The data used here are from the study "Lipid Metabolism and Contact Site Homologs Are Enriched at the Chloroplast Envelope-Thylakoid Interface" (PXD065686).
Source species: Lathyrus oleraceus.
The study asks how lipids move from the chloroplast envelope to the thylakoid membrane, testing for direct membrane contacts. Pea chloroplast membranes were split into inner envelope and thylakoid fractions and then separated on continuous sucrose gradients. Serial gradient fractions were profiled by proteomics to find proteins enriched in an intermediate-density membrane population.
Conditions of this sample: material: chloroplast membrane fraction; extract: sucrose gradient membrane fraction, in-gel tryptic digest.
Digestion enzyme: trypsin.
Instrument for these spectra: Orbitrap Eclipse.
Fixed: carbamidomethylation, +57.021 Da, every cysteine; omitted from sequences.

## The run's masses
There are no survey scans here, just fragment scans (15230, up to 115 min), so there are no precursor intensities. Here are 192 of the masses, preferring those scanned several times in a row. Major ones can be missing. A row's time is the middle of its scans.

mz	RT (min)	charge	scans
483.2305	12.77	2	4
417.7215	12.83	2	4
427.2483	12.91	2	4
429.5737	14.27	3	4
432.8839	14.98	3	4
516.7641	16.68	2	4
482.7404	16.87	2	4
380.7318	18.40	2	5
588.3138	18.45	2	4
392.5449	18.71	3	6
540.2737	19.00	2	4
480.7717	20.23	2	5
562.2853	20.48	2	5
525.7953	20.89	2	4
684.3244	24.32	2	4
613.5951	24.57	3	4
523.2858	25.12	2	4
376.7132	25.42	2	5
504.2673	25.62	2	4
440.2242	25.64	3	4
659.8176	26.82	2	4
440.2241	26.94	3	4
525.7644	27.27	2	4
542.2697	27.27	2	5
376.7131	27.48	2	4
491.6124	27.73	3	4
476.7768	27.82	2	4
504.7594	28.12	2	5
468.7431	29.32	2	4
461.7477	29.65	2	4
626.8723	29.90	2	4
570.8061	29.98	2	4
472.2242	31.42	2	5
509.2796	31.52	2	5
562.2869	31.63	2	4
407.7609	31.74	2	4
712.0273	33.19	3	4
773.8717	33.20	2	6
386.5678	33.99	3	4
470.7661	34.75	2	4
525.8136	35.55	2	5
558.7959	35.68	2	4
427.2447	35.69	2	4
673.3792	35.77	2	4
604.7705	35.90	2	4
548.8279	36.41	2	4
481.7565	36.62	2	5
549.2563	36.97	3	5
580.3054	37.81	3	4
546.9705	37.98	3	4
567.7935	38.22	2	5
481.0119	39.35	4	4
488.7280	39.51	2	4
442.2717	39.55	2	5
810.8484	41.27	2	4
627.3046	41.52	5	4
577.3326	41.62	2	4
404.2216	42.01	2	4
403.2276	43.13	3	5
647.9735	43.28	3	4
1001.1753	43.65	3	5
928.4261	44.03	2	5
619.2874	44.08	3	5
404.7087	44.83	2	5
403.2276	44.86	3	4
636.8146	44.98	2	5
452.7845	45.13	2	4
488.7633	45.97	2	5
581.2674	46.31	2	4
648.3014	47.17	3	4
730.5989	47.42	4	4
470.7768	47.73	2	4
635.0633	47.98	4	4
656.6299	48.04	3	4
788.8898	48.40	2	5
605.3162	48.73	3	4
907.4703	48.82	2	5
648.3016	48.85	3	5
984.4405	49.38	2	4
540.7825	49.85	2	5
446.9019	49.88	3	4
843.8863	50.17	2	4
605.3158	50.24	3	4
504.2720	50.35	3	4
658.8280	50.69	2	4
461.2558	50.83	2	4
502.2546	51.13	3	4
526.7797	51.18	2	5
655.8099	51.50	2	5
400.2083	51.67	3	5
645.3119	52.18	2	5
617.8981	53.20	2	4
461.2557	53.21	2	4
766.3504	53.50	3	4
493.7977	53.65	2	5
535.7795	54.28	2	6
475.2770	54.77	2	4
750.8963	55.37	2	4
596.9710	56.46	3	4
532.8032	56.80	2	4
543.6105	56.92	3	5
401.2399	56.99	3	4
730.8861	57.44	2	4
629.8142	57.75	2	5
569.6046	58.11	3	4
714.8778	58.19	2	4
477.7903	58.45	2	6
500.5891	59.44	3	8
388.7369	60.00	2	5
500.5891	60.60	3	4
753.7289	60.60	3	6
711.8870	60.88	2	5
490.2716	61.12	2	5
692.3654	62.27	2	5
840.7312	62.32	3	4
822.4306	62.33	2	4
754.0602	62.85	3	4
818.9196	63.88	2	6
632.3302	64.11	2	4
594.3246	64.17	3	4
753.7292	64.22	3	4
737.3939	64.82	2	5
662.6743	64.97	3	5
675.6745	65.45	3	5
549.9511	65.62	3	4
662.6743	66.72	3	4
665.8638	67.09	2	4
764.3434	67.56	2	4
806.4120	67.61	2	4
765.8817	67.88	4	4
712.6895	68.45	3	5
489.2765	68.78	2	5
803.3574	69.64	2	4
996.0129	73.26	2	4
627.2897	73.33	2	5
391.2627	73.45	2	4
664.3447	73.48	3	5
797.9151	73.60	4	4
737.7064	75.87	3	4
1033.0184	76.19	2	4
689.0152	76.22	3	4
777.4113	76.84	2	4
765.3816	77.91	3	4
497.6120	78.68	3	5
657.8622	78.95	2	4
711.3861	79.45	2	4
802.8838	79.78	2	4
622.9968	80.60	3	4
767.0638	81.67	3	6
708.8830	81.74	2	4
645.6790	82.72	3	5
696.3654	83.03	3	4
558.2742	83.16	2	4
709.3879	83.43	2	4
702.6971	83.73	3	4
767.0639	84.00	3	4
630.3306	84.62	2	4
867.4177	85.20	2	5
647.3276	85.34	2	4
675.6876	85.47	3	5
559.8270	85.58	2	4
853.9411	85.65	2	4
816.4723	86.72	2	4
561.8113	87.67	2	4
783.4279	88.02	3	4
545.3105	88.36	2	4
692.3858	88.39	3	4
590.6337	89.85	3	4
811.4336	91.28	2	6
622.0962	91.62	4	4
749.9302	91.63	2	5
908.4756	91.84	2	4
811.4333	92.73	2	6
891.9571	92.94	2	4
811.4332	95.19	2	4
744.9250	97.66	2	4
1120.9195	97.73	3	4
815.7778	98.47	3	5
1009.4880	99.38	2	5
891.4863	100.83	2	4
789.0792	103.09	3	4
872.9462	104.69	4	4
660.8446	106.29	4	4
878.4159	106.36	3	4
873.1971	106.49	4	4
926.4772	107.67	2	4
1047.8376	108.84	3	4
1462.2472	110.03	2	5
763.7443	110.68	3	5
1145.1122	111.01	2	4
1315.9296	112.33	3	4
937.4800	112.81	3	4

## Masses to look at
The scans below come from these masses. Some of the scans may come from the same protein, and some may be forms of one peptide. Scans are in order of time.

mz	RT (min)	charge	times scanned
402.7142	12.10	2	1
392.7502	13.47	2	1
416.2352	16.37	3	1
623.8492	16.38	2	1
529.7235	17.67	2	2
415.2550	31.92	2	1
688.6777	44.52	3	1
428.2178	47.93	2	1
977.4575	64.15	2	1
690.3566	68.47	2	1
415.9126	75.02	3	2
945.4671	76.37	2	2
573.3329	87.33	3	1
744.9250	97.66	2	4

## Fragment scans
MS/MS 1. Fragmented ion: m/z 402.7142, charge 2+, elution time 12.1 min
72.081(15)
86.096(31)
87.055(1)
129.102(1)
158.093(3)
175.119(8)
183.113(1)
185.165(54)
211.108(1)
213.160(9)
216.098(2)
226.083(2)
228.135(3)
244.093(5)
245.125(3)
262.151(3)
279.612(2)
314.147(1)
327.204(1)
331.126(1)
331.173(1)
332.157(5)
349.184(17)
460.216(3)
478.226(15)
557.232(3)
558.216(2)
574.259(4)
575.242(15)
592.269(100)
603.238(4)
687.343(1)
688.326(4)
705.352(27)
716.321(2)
Candidate: VLNESSR (near certain, 99%)
Protein: Uncharacterized protein (KIW84_071551, A0A9D4ZTV3)
Annotated peaks: 72.08 immonium V | 86.10 immonium L/I | 87.06 immonium N | 158.09 y1-NH3 | 175.12 y1 | 185.17 a2 | 213.16 b2 | 216.10 internal-NE-CO | 226.08 internal-NE-H2O | 228.14 internal-LN | 244.09 internal-NE | 245.13 y2-NH3 | 262.15 y2 | 327.20 b3 | 331.13 internal-NES | 331.17 y3-H2O | 332.16 y3-NH3 | 349.18 y3 | 460.22 y4-H2O | 478.23 y4 | 574.26 y5-H2O | 575.24 y5-NH3 | 592.27 y5 | 687.34 y6-H2O | 688.33 y6-NH3 | 705.35 y6

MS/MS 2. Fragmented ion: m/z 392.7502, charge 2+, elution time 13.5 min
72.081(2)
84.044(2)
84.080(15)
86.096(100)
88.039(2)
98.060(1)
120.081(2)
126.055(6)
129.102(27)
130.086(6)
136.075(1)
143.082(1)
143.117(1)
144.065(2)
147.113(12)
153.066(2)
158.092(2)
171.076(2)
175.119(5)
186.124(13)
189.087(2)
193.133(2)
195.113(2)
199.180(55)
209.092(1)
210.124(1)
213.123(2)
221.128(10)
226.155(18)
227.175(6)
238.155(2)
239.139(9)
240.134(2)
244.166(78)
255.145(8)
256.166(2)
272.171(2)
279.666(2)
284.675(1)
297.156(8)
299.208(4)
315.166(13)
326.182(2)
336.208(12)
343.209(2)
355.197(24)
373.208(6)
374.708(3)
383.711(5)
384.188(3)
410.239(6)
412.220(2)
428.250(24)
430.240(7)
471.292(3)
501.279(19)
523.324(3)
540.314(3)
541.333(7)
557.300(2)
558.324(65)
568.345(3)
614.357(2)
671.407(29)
Candidate: LLGKEPK (near certain, 99%)
Protein: Divinyl chlorophyllide a 8-vinyl-reductase, chloroplastic (KIW84_015046, A0A9D5H074)
Annotated peaks: 84.04 immonium E-H2O | 84.08 immonium K-NH3 | 86.10 immonium L/I | 129.10 y1-H2O | 130.09 y1-NH3 | 147.11 y1 | 186.12 internal-GK | 199.18 a2 | 226.16 y2-H2O | 227.18 b2 | 244.17 y2 | 279.67 y5++ | 297.16 internal-GKE-H2O | 299.21 internal-LGK | 315.17 internal-GKE | 336.21 y6++ | 355.20 y3-H2O | 373.21 y3 | 412.22 internal-GKEP | 428.25 internal-LGKE | 523.32 b5-H2O | 540.31 y5-H2O | 541.33 b5 | 558.32 y5 | 671.41 y6

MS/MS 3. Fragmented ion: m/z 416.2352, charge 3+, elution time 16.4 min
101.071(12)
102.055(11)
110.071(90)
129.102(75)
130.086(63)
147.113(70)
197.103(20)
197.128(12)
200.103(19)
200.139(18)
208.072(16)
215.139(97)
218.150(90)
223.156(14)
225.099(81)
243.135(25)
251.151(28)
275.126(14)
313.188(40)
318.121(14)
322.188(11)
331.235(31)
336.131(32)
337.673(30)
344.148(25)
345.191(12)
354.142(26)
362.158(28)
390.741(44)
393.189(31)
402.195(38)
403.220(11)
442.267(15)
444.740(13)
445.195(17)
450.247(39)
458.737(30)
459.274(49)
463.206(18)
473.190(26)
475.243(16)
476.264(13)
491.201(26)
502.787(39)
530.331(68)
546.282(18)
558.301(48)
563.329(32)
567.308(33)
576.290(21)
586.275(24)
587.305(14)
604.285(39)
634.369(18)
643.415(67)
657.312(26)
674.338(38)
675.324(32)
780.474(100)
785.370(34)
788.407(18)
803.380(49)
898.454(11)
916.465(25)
Candidate: LESHHLAQIAK (near certain, 99%)
Protein: ATP synthase delta chain, chloroplastic (ATPD, Q02758)
Annotated peaks: 101.07 immonium Q | 102.06 immonium E | 110.07 immonium H | 129.10 y1-H2O | 130.09 y1-NH3 | 147.11 y1 | 197.10 internal-SH-CO | 200.10 internal-AQ | 200.14 y2-H2O | 215.14 a2 | 218.15 y2 | 223.16 internal-HL-CO | 225.10 internal-SH | 243.14 b2 | 251.15 internal-HL | 275.13 internal-HH | 313.19 internal-LAQ | 322.19 internal-HLA | 331.24 y3 | 336.13 internal-ESH-H2O | 344.15 internal-SHH-H2O | 354.14 internal-ESH | 362.16 internal-SHH | 390.74 y7++ | 442.27 y4-NH3 | 450.25 internal-HLAQ | 458.74 b8++ | 459.27 y8++ | 475.24 internal-SHHL | 491.20 internal-ESHH | 502.79 y9++ | 530.33 y5 | 558.30 y10-H2O++ | 567.31 y10++ | 576.29 a5 | 586.28 b5-H2O | 604.29 b5 | 643.42 y6 | 780.47 y7 | 788.41 b7 | 898.45 b8-H2O | 916.47 b8

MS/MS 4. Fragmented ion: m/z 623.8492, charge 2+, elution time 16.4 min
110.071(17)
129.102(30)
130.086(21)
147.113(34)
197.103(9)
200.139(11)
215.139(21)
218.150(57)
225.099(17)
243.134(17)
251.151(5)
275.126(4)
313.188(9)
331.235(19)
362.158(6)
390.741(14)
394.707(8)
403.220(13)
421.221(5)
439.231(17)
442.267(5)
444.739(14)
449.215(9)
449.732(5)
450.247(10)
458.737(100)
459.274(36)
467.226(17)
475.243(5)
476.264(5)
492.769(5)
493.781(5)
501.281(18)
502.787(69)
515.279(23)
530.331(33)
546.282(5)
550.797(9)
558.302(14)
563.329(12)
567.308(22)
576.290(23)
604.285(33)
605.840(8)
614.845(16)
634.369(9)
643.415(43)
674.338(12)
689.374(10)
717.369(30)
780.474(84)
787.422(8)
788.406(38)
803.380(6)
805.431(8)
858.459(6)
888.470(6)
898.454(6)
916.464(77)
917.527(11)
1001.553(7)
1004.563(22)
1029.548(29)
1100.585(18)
Same neutral mass as scan 3, in a different charge state and at about the same time. Shared peaks include scan 3's y3, y5, y6, y7, y7++, y8++, y9++ and y10++.
Candidate: LESHHLAQIAK (near certain, 99%)
Protein: ATP synthase delta chain, chloroplastic (ATPD, Q02758)
Annotated peaks: 110.07 immonium H | 129.10 y1-H2O | 130.09 y1-NH3 | 147.11 y1 | 197.10 internal-SH-CO | 200.14 y2-H2O | 215.14 a2 | 218.15 y2 | 225.10 internal-SH | 243.13 b2 | 251.15 internal-HL | 275.13 internal-HH | 313.19 internal-LAQ | 331.24 y3 | 362.16 internal-SHH | 390.74 y7++ | 394.71 b7++ | 439.23 a4 | 442.27 y4-NH3 | 449.22 b4-H2O | 449.73 b8-H2O++ | 450.25 internal-HLAQ | 458.74 b8++ | 459.27 y8++ | 467.23 b4 | 475.24 internal-SHHL | 493.78 y9-H2O++ | 502.79 y9++ | 515.28 b9++ | 530.33 y5 | 550.80 b10++ | 558.30 y10-H2O++ | 567.31 y10++ | 576.29 a5 | 604.29 b5 | 614.85 p-H2O++ | 643.42 y6 | 689.37 a6 | 717.37 b6 | 780.47 y7 | 788.41 b7 | 888.47 a8 | 898.45 b8-H2O | 916.46 b8 | 917.53 y8 | 1001.55 a9 | 1004.56 y9 | 1029.55 b9 | 1100.59 b10

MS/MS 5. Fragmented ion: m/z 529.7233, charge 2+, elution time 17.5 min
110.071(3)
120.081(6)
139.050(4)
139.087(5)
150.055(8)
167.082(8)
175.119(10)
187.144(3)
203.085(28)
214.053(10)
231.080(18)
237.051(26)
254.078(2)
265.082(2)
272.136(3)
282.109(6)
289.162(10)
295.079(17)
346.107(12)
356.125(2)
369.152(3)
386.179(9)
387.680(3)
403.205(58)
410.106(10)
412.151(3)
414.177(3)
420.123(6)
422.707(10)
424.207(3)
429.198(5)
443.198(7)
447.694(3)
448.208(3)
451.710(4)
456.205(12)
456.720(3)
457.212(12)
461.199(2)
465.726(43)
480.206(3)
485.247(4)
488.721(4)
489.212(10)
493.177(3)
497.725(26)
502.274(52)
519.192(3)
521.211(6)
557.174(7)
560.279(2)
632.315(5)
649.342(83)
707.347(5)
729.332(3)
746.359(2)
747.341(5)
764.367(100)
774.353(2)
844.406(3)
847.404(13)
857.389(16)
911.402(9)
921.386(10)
Candidate: M[Oxidation]M[Oxidation]DFVNNR (near certain, 99%)
Protein: Uncharacterized protein (KIW84_071551, A0A9D4ZTV3)
Annotated peaks: 120.08 immonium F | 175.12 y1 | 231.08 b2-CH4SO | 272.14 y2-NH3 | 289.16 y2 | 295.08 b2 | 346.11 b3-CH4SO | 386.18 y3-NH3 | 403.21 y3 | 410.11 b3 | 424.21 y7-CH4SO++ | 447.69 y7-NH3++ | 456.21 y7++ | 485.25 y4-NH3 | 493.18 b4-CH4SO | 497.73 p-CH4SO++ | 502.27 y4 | 521.21 p-NH3++ | 557.17 b4 | 632.32 y5-NH3 | 649.34 y5 | 746.36 y6-H2O | 747.34 y6-NH3 | 764.37 y6 | 847.40 y7-CH4SO | 911.40 y7

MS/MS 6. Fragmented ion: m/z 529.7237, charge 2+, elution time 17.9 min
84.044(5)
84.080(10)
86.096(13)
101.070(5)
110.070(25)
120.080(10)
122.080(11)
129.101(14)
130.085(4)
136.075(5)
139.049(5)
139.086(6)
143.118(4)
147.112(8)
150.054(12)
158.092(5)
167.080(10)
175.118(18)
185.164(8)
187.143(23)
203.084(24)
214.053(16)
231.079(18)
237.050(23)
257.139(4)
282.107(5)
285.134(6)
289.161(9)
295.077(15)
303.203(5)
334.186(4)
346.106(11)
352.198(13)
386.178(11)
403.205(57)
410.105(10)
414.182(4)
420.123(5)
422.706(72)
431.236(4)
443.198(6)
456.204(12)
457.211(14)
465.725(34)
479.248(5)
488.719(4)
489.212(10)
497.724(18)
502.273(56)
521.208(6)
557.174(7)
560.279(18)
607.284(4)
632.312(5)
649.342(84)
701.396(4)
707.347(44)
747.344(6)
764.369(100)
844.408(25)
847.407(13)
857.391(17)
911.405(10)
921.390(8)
Same precursor as scan 5 and at about the same time. The peaks in common include scan 5's y1, y2, y3, y4, y5, y6, y7 and y7++.
Candidate: M[Oxidation]M[Oxidation]DFVNNR (near certain, 99%)
Protein: Uncharacterized protein (KIW84_071551, A0A9D4ZTV3)
Annotated peaks: 120.08 immonium F | 158.09 y1-NH3 | 175.12 y1 | 231.08 b2-CH4SO | 289.16 y2 | 295.08 b2 | 346.11 b3-CH4SO | 386.18 y3-NH3 | 403.21 y3 | 410.11 b3 | 456.20 y7++ | 497.72 p-CH4SO++ | 502.27 y4 | 521.21 p-NH3++ | 557.17 b4 | 632.31 y5-NH3 | 649.34 y5 | 747.34 y6-NH3 | 764.37 y6 | 847.41 y7-CH4SO | 911.41 y7

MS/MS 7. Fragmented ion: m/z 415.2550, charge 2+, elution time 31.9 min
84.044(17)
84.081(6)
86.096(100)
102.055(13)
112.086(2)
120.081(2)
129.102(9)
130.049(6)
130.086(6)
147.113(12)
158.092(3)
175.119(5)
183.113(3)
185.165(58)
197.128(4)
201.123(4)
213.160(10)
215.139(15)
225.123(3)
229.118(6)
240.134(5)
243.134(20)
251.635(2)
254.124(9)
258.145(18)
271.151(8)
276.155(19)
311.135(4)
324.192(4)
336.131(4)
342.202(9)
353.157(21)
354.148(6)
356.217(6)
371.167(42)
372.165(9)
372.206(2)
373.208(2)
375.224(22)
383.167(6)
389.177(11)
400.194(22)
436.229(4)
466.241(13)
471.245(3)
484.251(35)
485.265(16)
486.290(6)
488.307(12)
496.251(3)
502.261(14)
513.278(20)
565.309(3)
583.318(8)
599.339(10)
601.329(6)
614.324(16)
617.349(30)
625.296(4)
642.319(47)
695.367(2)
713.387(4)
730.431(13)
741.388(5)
Candidate: VIEIVEK (near certain, 98%)
Protein: THIF-type NAD/FAD binding fold domain-containing protein (KIW84_053544, A0A9D4WT99)
Annotated peaks: 84.04 immonium E-H2O | 84.08 immonium K-NH3 | 86.10 immonium L/I | 102.06 immonium E | 129.10 y1-H2O | 130.09 y1-NH3 | 147.11 y1 | 185.17 a2 | 201.12 internal-VE-CO | 213.16 b2 | 215.14 internal-IE-CO | 225.12 internal-IE-H2O | 229.12 internal-VE | 243.13 internal-IE | 258.15 y2-H2O | 276.16 y2 | 324.19 b3-H2O | 342.20 b3 | 356.22 internal-IEI | 375.22 y3 | 471.25 internal-EIVE | 488.31 y4 | 599.34 y5-H2O | 617.35 y5 | 730.43 y6

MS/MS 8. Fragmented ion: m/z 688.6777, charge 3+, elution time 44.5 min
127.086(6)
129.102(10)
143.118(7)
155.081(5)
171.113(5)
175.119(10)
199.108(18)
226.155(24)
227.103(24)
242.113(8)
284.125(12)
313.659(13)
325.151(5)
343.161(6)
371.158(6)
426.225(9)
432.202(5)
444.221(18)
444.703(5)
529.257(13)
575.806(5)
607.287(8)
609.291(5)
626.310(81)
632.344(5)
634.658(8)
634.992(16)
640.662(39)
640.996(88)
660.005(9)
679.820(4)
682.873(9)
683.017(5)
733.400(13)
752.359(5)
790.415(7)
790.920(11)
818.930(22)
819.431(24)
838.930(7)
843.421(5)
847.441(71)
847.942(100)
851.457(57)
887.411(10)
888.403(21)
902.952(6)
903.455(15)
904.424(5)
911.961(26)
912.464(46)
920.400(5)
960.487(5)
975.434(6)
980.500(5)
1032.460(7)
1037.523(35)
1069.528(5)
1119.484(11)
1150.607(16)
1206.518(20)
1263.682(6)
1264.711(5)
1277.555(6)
Candidate: SGPEGGNTTLLGEPKPPPCR (near certain, 99%)
Protein: THIF-type NAD/FAD binding fold domain-containing protein (KIW84_053544, A0A9D4WT99)
Annotated peaks: 127.09 internal-GP-CO | 143.12 internal-LG-CO | 155.08 internal-GP | 171.11 internal-LG | 175.12 y1 | 199.11 internal-PE-CO | 226.16 internal-PK | 227.10 internal-PE | 242.11 b3 | 284.13 internal-GPE | 313.66 y5++ | 343.16 a4 | 371.16 b4 | 432.20 y3 | 529.26 y4 | 575.81 y10++ | 626.31 y5 | 632.34 y11++ | 640.66 y18+++ | 641.00 y18+++ isotope | 682.87 y12++ | 733.40 y13++ | 790.42 y14++ | 790.92 y14++ isotope | 818.93 y15++ | 819.43 y15++ isotope | 838.93 y16-NH3++ | 847.44 y16++ | 847.94 y16++ isotope | 851.46 y7 | 902.95 y17-H2O++ | 903.46 y17-NH3++ | 911.96 y17++ | 912.46 y17++ isotope | 960.49 y18++ | 980.50 y8 | 1037.52 y9 | 1150.61 y10 | 1263.68 y11

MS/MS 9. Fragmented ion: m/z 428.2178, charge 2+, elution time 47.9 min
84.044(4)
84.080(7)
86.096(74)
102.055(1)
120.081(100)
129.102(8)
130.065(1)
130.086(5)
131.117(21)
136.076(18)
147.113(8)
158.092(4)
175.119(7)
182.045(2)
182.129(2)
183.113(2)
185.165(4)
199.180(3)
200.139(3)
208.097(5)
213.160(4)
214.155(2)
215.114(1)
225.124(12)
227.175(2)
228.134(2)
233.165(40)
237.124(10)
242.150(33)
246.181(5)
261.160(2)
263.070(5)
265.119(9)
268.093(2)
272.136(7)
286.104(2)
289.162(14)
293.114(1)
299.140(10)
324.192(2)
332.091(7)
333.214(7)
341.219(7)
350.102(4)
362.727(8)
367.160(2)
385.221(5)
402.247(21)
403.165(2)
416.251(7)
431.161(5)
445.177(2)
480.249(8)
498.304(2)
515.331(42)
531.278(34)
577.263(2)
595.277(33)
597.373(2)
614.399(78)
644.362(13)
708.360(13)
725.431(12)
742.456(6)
Candidate: FIDM[Oxidation]SVK (near certain, 99%)
Protein: ATP synthase delta chain, chloroplastic (ATPD, Q02758)
Annotated peaks: 84.08 immonium K-NH3 | 86.10 immonium L/I | 120.08 immonium F | 129.10 y1-H2O | 130.09 y1-NH3 | 147.11 y1 | 233.17 a2 | 246.18 y2 | 261.16 b2 | 332.09 internal-DM[Oxidation]S-H2O | 333.21 y3 | 350.10 internal-DM[Oxidation]S | 416.25 y4-CH4SO | 480.25 y4 | 531.28 y5-CH4SO | 577.26 y5-H2O | 595.28 y5 | 644.36 y6-CH4SO | 708.36 y6
Likely also present: LQVLLGGR/2 at m/z 428.27, with 175.12 y1 | 242.15 b2 | 289.16 y3 | 341.22 b3 | 402.25 y4 | 515.33 y5 | 614.40 y6 | 742.46 y7

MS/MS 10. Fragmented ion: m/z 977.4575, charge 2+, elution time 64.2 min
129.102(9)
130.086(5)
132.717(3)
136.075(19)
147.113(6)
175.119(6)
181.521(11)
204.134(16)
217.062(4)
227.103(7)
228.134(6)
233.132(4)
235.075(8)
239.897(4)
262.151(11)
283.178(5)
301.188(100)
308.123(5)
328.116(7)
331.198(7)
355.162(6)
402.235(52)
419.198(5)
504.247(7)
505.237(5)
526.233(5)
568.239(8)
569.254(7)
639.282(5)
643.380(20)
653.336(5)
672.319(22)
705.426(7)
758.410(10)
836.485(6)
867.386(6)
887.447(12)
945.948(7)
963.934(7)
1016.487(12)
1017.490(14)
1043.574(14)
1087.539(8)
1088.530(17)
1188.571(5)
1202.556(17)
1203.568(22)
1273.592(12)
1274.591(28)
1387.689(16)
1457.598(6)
Candidate: IGYSM[Oxidation]LADAEEN[Deamidated]GAITPGK (near certain, 99%)
Protein: Cysteine synthase (KIW84_032860, A0A9D5B2F3)
Annotated peaks: 129.10 y1-H2O | 130.09 y1-NH3 | 136.08 immonium Y | 147.11 y1 | 204.13 y2 | 217.06 internal-SM[Oxidation]-H2O | 235.08 internal-SM[Oxidation] | 283.18 y3-H2O | 301.19 y3 | 308.12 internal-GYS | 402.24 y4 | 419.20 internal-SM[Oxidation]LA | 504.25 b5-CH4SO | 568.24 b5 | 643.38 y7 | 758.41 y8 | 867.39 b8 | 887.45 y9 | 1016.49 y10 | 1017.49 y10 isotope | 1087.54 y11 | 1202.56 y12 | 1203.57 y12 isotope | 1273.59 y13

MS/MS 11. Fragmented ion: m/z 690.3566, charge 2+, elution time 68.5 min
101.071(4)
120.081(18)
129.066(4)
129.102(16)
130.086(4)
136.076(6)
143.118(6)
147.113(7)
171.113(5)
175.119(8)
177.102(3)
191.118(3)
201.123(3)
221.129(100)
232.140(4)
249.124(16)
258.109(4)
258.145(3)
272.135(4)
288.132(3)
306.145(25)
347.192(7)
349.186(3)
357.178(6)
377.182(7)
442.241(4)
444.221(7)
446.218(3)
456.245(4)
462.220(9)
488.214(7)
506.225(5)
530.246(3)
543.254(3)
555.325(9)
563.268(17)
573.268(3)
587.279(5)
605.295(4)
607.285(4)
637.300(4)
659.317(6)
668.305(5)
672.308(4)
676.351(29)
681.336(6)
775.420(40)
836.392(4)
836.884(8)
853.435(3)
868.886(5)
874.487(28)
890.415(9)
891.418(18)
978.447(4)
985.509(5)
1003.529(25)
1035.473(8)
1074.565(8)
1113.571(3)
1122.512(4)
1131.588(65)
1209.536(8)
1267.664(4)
Candidate: TFGAEVVLTDAEK (near certain, 99%)
Protein: Cysteine synthase (KIW84_032860, A0A9D5B2F3)
Annotated peaks: 101.07 internal-GA-CO | 120.08 immonium F | 129.07 internal-GA | 129.10 y1-H2O | 130.09 y1-NH3 | 147.11 y1 | 221.13 a2 | 249.12 b2 | 258.11 internal-GAE | 258.15 y2-H2O | 288.13 b3-H2O | 306.15 b3 | 347.19 y3 | 349.19 a4 | 357.18 internal-GAEV | 377.18 b4 | 462.22 y4 | 488.21 b5-H2O | 506.23 b5 | 563.27 y5 | 587.28 b6-H2O | 605.30 b6 | 676.35 y6 | 775.42 y7 | 874.49 y8 | 1003.53 y9 | 1074.57 y10 | 1113.57 y11-H2O | 1131.59 y11

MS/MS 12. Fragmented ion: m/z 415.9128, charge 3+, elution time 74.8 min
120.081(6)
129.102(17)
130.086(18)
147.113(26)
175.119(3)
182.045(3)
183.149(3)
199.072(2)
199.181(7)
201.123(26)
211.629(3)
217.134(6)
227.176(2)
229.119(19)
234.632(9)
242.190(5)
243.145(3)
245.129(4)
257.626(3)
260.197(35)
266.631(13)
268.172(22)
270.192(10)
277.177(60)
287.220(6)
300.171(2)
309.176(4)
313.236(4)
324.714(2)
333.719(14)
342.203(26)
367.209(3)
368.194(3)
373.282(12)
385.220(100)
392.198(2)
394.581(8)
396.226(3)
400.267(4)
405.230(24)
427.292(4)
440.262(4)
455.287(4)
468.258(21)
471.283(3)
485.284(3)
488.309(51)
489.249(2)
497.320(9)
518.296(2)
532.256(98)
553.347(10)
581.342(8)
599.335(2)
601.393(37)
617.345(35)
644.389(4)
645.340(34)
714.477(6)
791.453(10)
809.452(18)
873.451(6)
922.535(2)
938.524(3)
Candidate: RIDM[Oxidation]IIDIIK (near certain, 99%)
Protein: ATP synthase delta chain, chloroplastic (ATPD, Q02758)
Annotated peaks: 129.10 y1-H2O | 130.09 y1-NH3 | 147.11 y1 | 199.18 internal-II-CO | 201.12 internal-ID-CO | 227.18 internal-II | 229.12 internal-ID | 257.63 b4-H2O++ | 260.20 y2 | 266.63 b4++ | 270.19 b2 | 342.20 internal-IID | 367.21 b3-H2O | 368.19 b3-NH3 | 373.28 y3 | 385.22 b3 | 394.58 p-CH4SO+++ | 455.29 internal-IIDI | 468.26 b4-CH4SO | 471.28 y4-NH3 | 488.31 y4 | 532.26 b4 | 581.34 b5-CH4SO | 601.39 y5 | 617.35 a5 | 645.34 b5 | 714.48 y6 | 809.45 b7-CH4SO | 873.45 b7 | 922.54 b8-CH4SO

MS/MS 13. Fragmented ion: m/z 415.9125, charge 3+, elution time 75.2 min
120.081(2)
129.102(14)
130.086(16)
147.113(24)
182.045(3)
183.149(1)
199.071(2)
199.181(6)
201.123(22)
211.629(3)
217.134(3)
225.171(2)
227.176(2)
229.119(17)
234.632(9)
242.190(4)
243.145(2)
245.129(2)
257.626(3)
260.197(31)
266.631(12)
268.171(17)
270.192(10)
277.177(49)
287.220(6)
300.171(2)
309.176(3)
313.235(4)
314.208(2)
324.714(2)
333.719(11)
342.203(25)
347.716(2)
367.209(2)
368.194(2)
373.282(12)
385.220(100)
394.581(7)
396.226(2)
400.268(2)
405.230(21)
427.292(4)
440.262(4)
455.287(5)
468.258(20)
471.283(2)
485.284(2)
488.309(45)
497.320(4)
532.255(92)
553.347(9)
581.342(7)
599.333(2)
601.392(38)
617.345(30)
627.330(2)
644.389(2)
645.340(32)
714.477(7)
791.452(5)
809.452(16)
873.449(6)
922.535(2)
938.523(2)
Same precursor as scan 12 and at about the same time. Recurring here: that scan's b5, b7, y1, y2, y3, y4, y5 and y6.
Candidate: RIDM[Oxidation]IIDIIK (near certain, 99%)
Protein: ATP synthase delta chain, chloroplastic (ATPD, Q02758)
Annotated peaks: 129.10 y1-H2O | 130.09 y1-NH3 | 147.11 y1 | 199.18 internal-II-CO | 201.12 internal-ID-CO | 227.18 internal-II | 229.12 internal-ID | 257.63 b4-H2O++ | 260.20 y2 | 266.63 b4++ | 270.19 b2 | 342.20 internal-IID | 367.21 b3-H2O | 368.19 b3-NH3 | 373.28 y3 | 385.22 b3 | 394.58 p-CH4SO+++ | 455.29 internal-IIDI | 468.26 b4-CH4SO | 471.28 y4-NH3 | 488.31 y4 | 532.26 b4 | 581.34 b5-CH4SO | 601.39 y5 | 617.35 a5 | 627.33 b5-H2O | 645.34 b5 | 714.48 y6 | 809.45 b7-CH4SO | 873.45 b7 | 922.54 b8-CH4SO

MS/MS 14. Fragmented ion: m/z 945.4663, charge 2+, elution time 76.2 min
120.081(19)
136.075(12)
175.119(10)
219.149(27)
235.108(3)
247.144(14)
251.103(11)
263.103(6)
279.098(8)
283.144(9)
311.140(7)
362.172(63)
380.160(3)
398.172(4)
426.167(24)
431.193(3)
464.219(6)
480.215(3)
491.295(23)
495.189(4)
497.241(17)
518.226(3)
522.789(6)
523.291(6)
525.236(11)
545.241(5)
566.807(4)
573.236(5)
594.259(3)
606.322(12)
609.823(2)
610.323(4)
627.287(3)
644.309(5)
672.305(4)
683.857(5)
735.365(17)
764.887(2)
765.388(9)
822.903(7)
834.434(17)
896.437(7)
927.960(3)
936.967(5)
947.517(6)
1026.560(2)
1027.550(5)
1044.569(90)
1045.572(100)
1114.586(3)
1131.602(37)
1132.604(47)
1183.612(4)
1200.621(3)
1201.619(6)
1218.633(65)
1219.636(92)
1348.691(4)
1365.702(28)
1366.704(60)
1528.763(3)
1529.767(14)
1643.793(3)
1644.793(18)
Candidate: VFDYFSSPIVEDSTKR (near certain, 99%)
Protein: ATP synthase delta chain, chloroplastic (ATPD, Q02758)
Annotated peaks: 120.08 immonium F | 136.08 immonium Y | 175.12 y1 | 219.15 a2 | 235.11 internal-FS | 247.14 b2 | 251.10 internal-DY-CO | 263.10 internal-FD | 279.10 internal-DY | 283.14 internal-YF-CO | 311.14 internal-YF | 362.17 b3 | 380.16 internal-YFS-H2O | 398.17 internal-YFS | 426.17 internal-FDY | 491.30 y4 | 497.24 a4 | 522.79 y9++ | 523.29 y9++ isotope | 525.24 b4 | 573.24 internal-FDYF | 606.32 y5 | 609.82 y11++ | 644.31 a5 | 672.31 b5 | 735.37 y6 | 764.89 y13++ | 834.43 y7 | 947.52 y8 | 1026.56 y9-H2O | 1027.55 y9-NH3 | 1044.57 y9 | 1045.57 y9 isotope | 1131.60 y10 | 1132.60 y10 isotope | 1200.62 y11-H2O | 1218.63 y11 | 1219.64 y11 isotope | 1365.70 y12 | 1528.76 y13 | 1643.79 y14

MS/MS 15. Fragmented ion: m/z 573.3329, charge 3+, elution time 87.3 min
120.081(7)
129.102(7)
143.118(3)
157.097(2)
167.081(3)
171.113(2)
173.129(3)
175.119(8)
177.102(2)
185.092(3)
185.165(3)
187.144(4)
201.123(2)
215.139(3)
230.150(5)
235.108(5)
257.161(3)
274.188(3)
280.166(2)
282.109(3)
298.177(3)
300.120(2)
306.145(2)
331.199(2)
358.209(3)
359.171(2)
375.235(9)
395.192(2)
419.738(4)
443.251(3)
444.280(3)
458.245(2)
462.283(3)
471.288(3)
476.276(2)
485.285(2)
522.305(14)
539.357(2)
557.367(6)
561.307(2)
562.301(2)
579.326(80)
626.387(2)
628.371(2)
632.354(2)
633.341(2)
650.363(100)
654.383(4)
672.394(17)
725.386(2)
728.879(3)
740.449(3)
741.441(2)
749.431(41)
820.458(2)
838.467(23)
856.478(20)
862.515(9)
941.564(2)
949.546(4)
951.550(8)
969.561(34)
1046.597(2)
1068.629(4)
Candidate: TKTLLDPSLVAGFTVR (near certain, 98%)
Protein: ATP synthase delta chain, chloroplastic (ATPD, Q02758)
Annotated peaks: 120.08 immonium F | 143.12 internal-VA-CO | 157.10 b3-H2O++ | 167.08 internal-PS-H2O | 171.11 internal-VA | 173.13 internal-SL-CO | 175.12 y1 | 185.09 internal-PS | 187.14 internal-TL-CO | 201.12 internal-SL | 215.14 internal-TL | 230.15 b2 | 257.16 y2-NH3 | 274.19 y2 | 280.17 internal-PSL-H2O | 282.11 internal-DPS-H2O | 298.18 internal-PSL | 300.12 internal-DPS | 306.15 internal-GFT | 331.20 b3 | 358.21 y3-NH3 | 375.24 y3 | 419.74 b8-H2O++ | 443.25 internal-TLLD | 444.28 b4 | 476.28 b9-H2O++ | 485.29 b9++ | 522.31 y4 | 539.36 b5-H2O | 557.37 b5 | 562.30 y5-NH3 | 579.33 y5 | 632.35 y6-H2O | 633.34 y6-NH3 | 650.36 y6 | 654.38 b6-H2O | 672.39 b6 | 749.43 y7 | 838.47 b8-H2O | 856.48 b8 | 862.52 y8 | 941.56 a9 | 949.55 y9 | 951.55 b9-H2O | 969.56 b9 | 1046.60 y10 | 1068.63 b10

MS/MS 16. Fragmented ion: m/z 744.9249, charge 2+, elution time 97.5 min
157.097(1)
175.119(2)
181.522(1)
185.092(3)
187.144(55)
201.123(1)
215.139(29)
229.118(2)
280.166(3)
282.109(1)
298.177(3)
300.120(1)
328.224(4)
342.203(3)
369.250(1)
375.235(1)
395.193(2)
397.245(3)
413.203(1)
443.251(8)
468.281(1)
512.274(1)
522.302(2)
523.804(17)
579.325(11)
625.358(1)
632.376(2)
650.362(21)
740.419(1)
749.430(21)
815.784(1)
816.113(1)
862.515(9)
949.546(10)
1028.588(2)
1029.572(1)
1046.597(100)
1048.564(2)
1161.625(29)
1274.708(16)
Relative to scan 15, the neutral mass is about 229.14 Da lighter. The peaks in common include scan 15's y3, y4, y5, y6, y7, y8, y9 and y10. Moved by the same mass: that scan's b4 to 215.14 (b2 here), b5 to 328.22 (b3 here), b6 to 443.25 (b4 here), b9 to 740.42 (b7 here).
Candidate: TLLDPSLVAGFTVR (near certain, 99%)
Protein: ATP synthase delta chain, chloroplastic (ATPD, Q02758)
Annotated peaks: 157.10 internal-PS-CO | 175.12 y1 | 185.09 internal-PS | 187.14 a2 | 201.12 internal-SL | 215.14 b2 | 229.12 internal-LD | 280.17 internal-PSL-H2O | 282.11 internal-DPS-H2O | 298.18 internal-PSL | 300.12 internal-DPS | 328.22 b3 | 342.20 internal-LLD | 375.24 y3 | 397.25 internal-PSLV | 413.20 internal-LDPS | 443.25 b4 | 468.28 internal-PSLVA | 522.30 y4 | 523.80 y10++ | 579.33 y5 | 650.36 y6 | 740.42 b7 | 749.43 y7 | 862.52 y8 | 949.55 y9 | 1028.59 y10-H2O | 1029.57 y10-NH3 | 1046.60 y10 | 1161.63 y11 | 1274.71 y12

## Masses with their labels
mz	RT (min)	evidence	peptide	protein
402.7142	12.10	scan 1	VLNESSR	Uncharacterized protein (A0A9D4ZTV3)
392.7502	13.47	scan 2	LLGKEPK	Divinyl chlorophyllide a 8-vinyl-reductase, chloroplastic (A0A9D5H074)
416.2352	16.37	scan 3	LESHHLAQIAK	ATPD
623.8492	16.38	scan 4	LESHHLAQIAK	ATPD
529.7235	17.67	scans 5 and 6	M[Oxidation]M[Oxidation]DFVNNR	Uncharacterized protein (A0A9D4ZTV3)
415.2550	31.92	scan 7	VIEIVEK	THIF-type NAD/FAD binding fold domain-containing protein (A0A9D4WT99)
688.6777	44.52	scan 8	SGPEGGNTTLLGEPKPPPCR	THIF-type NAD/FAD binding fold domain-containing protein (A0A9D4WT99)
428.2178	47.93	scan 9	FIDM[Oxidation]SVK	ATPD
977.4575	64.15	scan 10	IGYSM[Oxidation]LADAEEN[Deamidated]GAITPGK	Cysteine synthase (A0A9D5B2F3)
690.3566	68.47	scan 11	TFGAEVVLTDAEK	Cysteine synthase (A0A9D5B2F3)
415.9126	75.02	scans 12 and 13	RIDM[Oxidation]IIDIIK	ATPD
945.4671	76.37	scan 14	VFDYFSSPIVEDSTKR	ATPD
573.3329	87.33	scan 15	TKTLLDPSLVAGFTVR	ATPD
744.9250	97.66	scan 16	TLLDPSLVAGFTVR	ATPD

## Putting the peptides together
- Scans 1, 5 and 6: 2 peptides of Uncharacterized protein (KIW84_071551, A0A9D4ZTV3). These scans cover residues 98-112 of its 170 residues.
- Scans 3, 4, 9, 12, 13, 14, 15 and 16: 6 peptides of ATP synthase delta chain, chloroplastic (ATPD, Q02758). These scans cover residues 105-120, 148-157, 180-190, 203-218 and 226-232 of its 251 residues.
- Scans 7 and 8: 2 peptides of THIF-type NAD/FAD binding fold domain-containing protein (KIW84_053544, A0A9D4WT99). These scans cover residues 450-456 and 475-494 of its 499 residues.
- Scans 10 and 11: 2 peptides of Cysteine synthase (KIW84_032860, A0A9D5B2F3). These scans cover residues 117-135 and 179-191 of its 376 residues.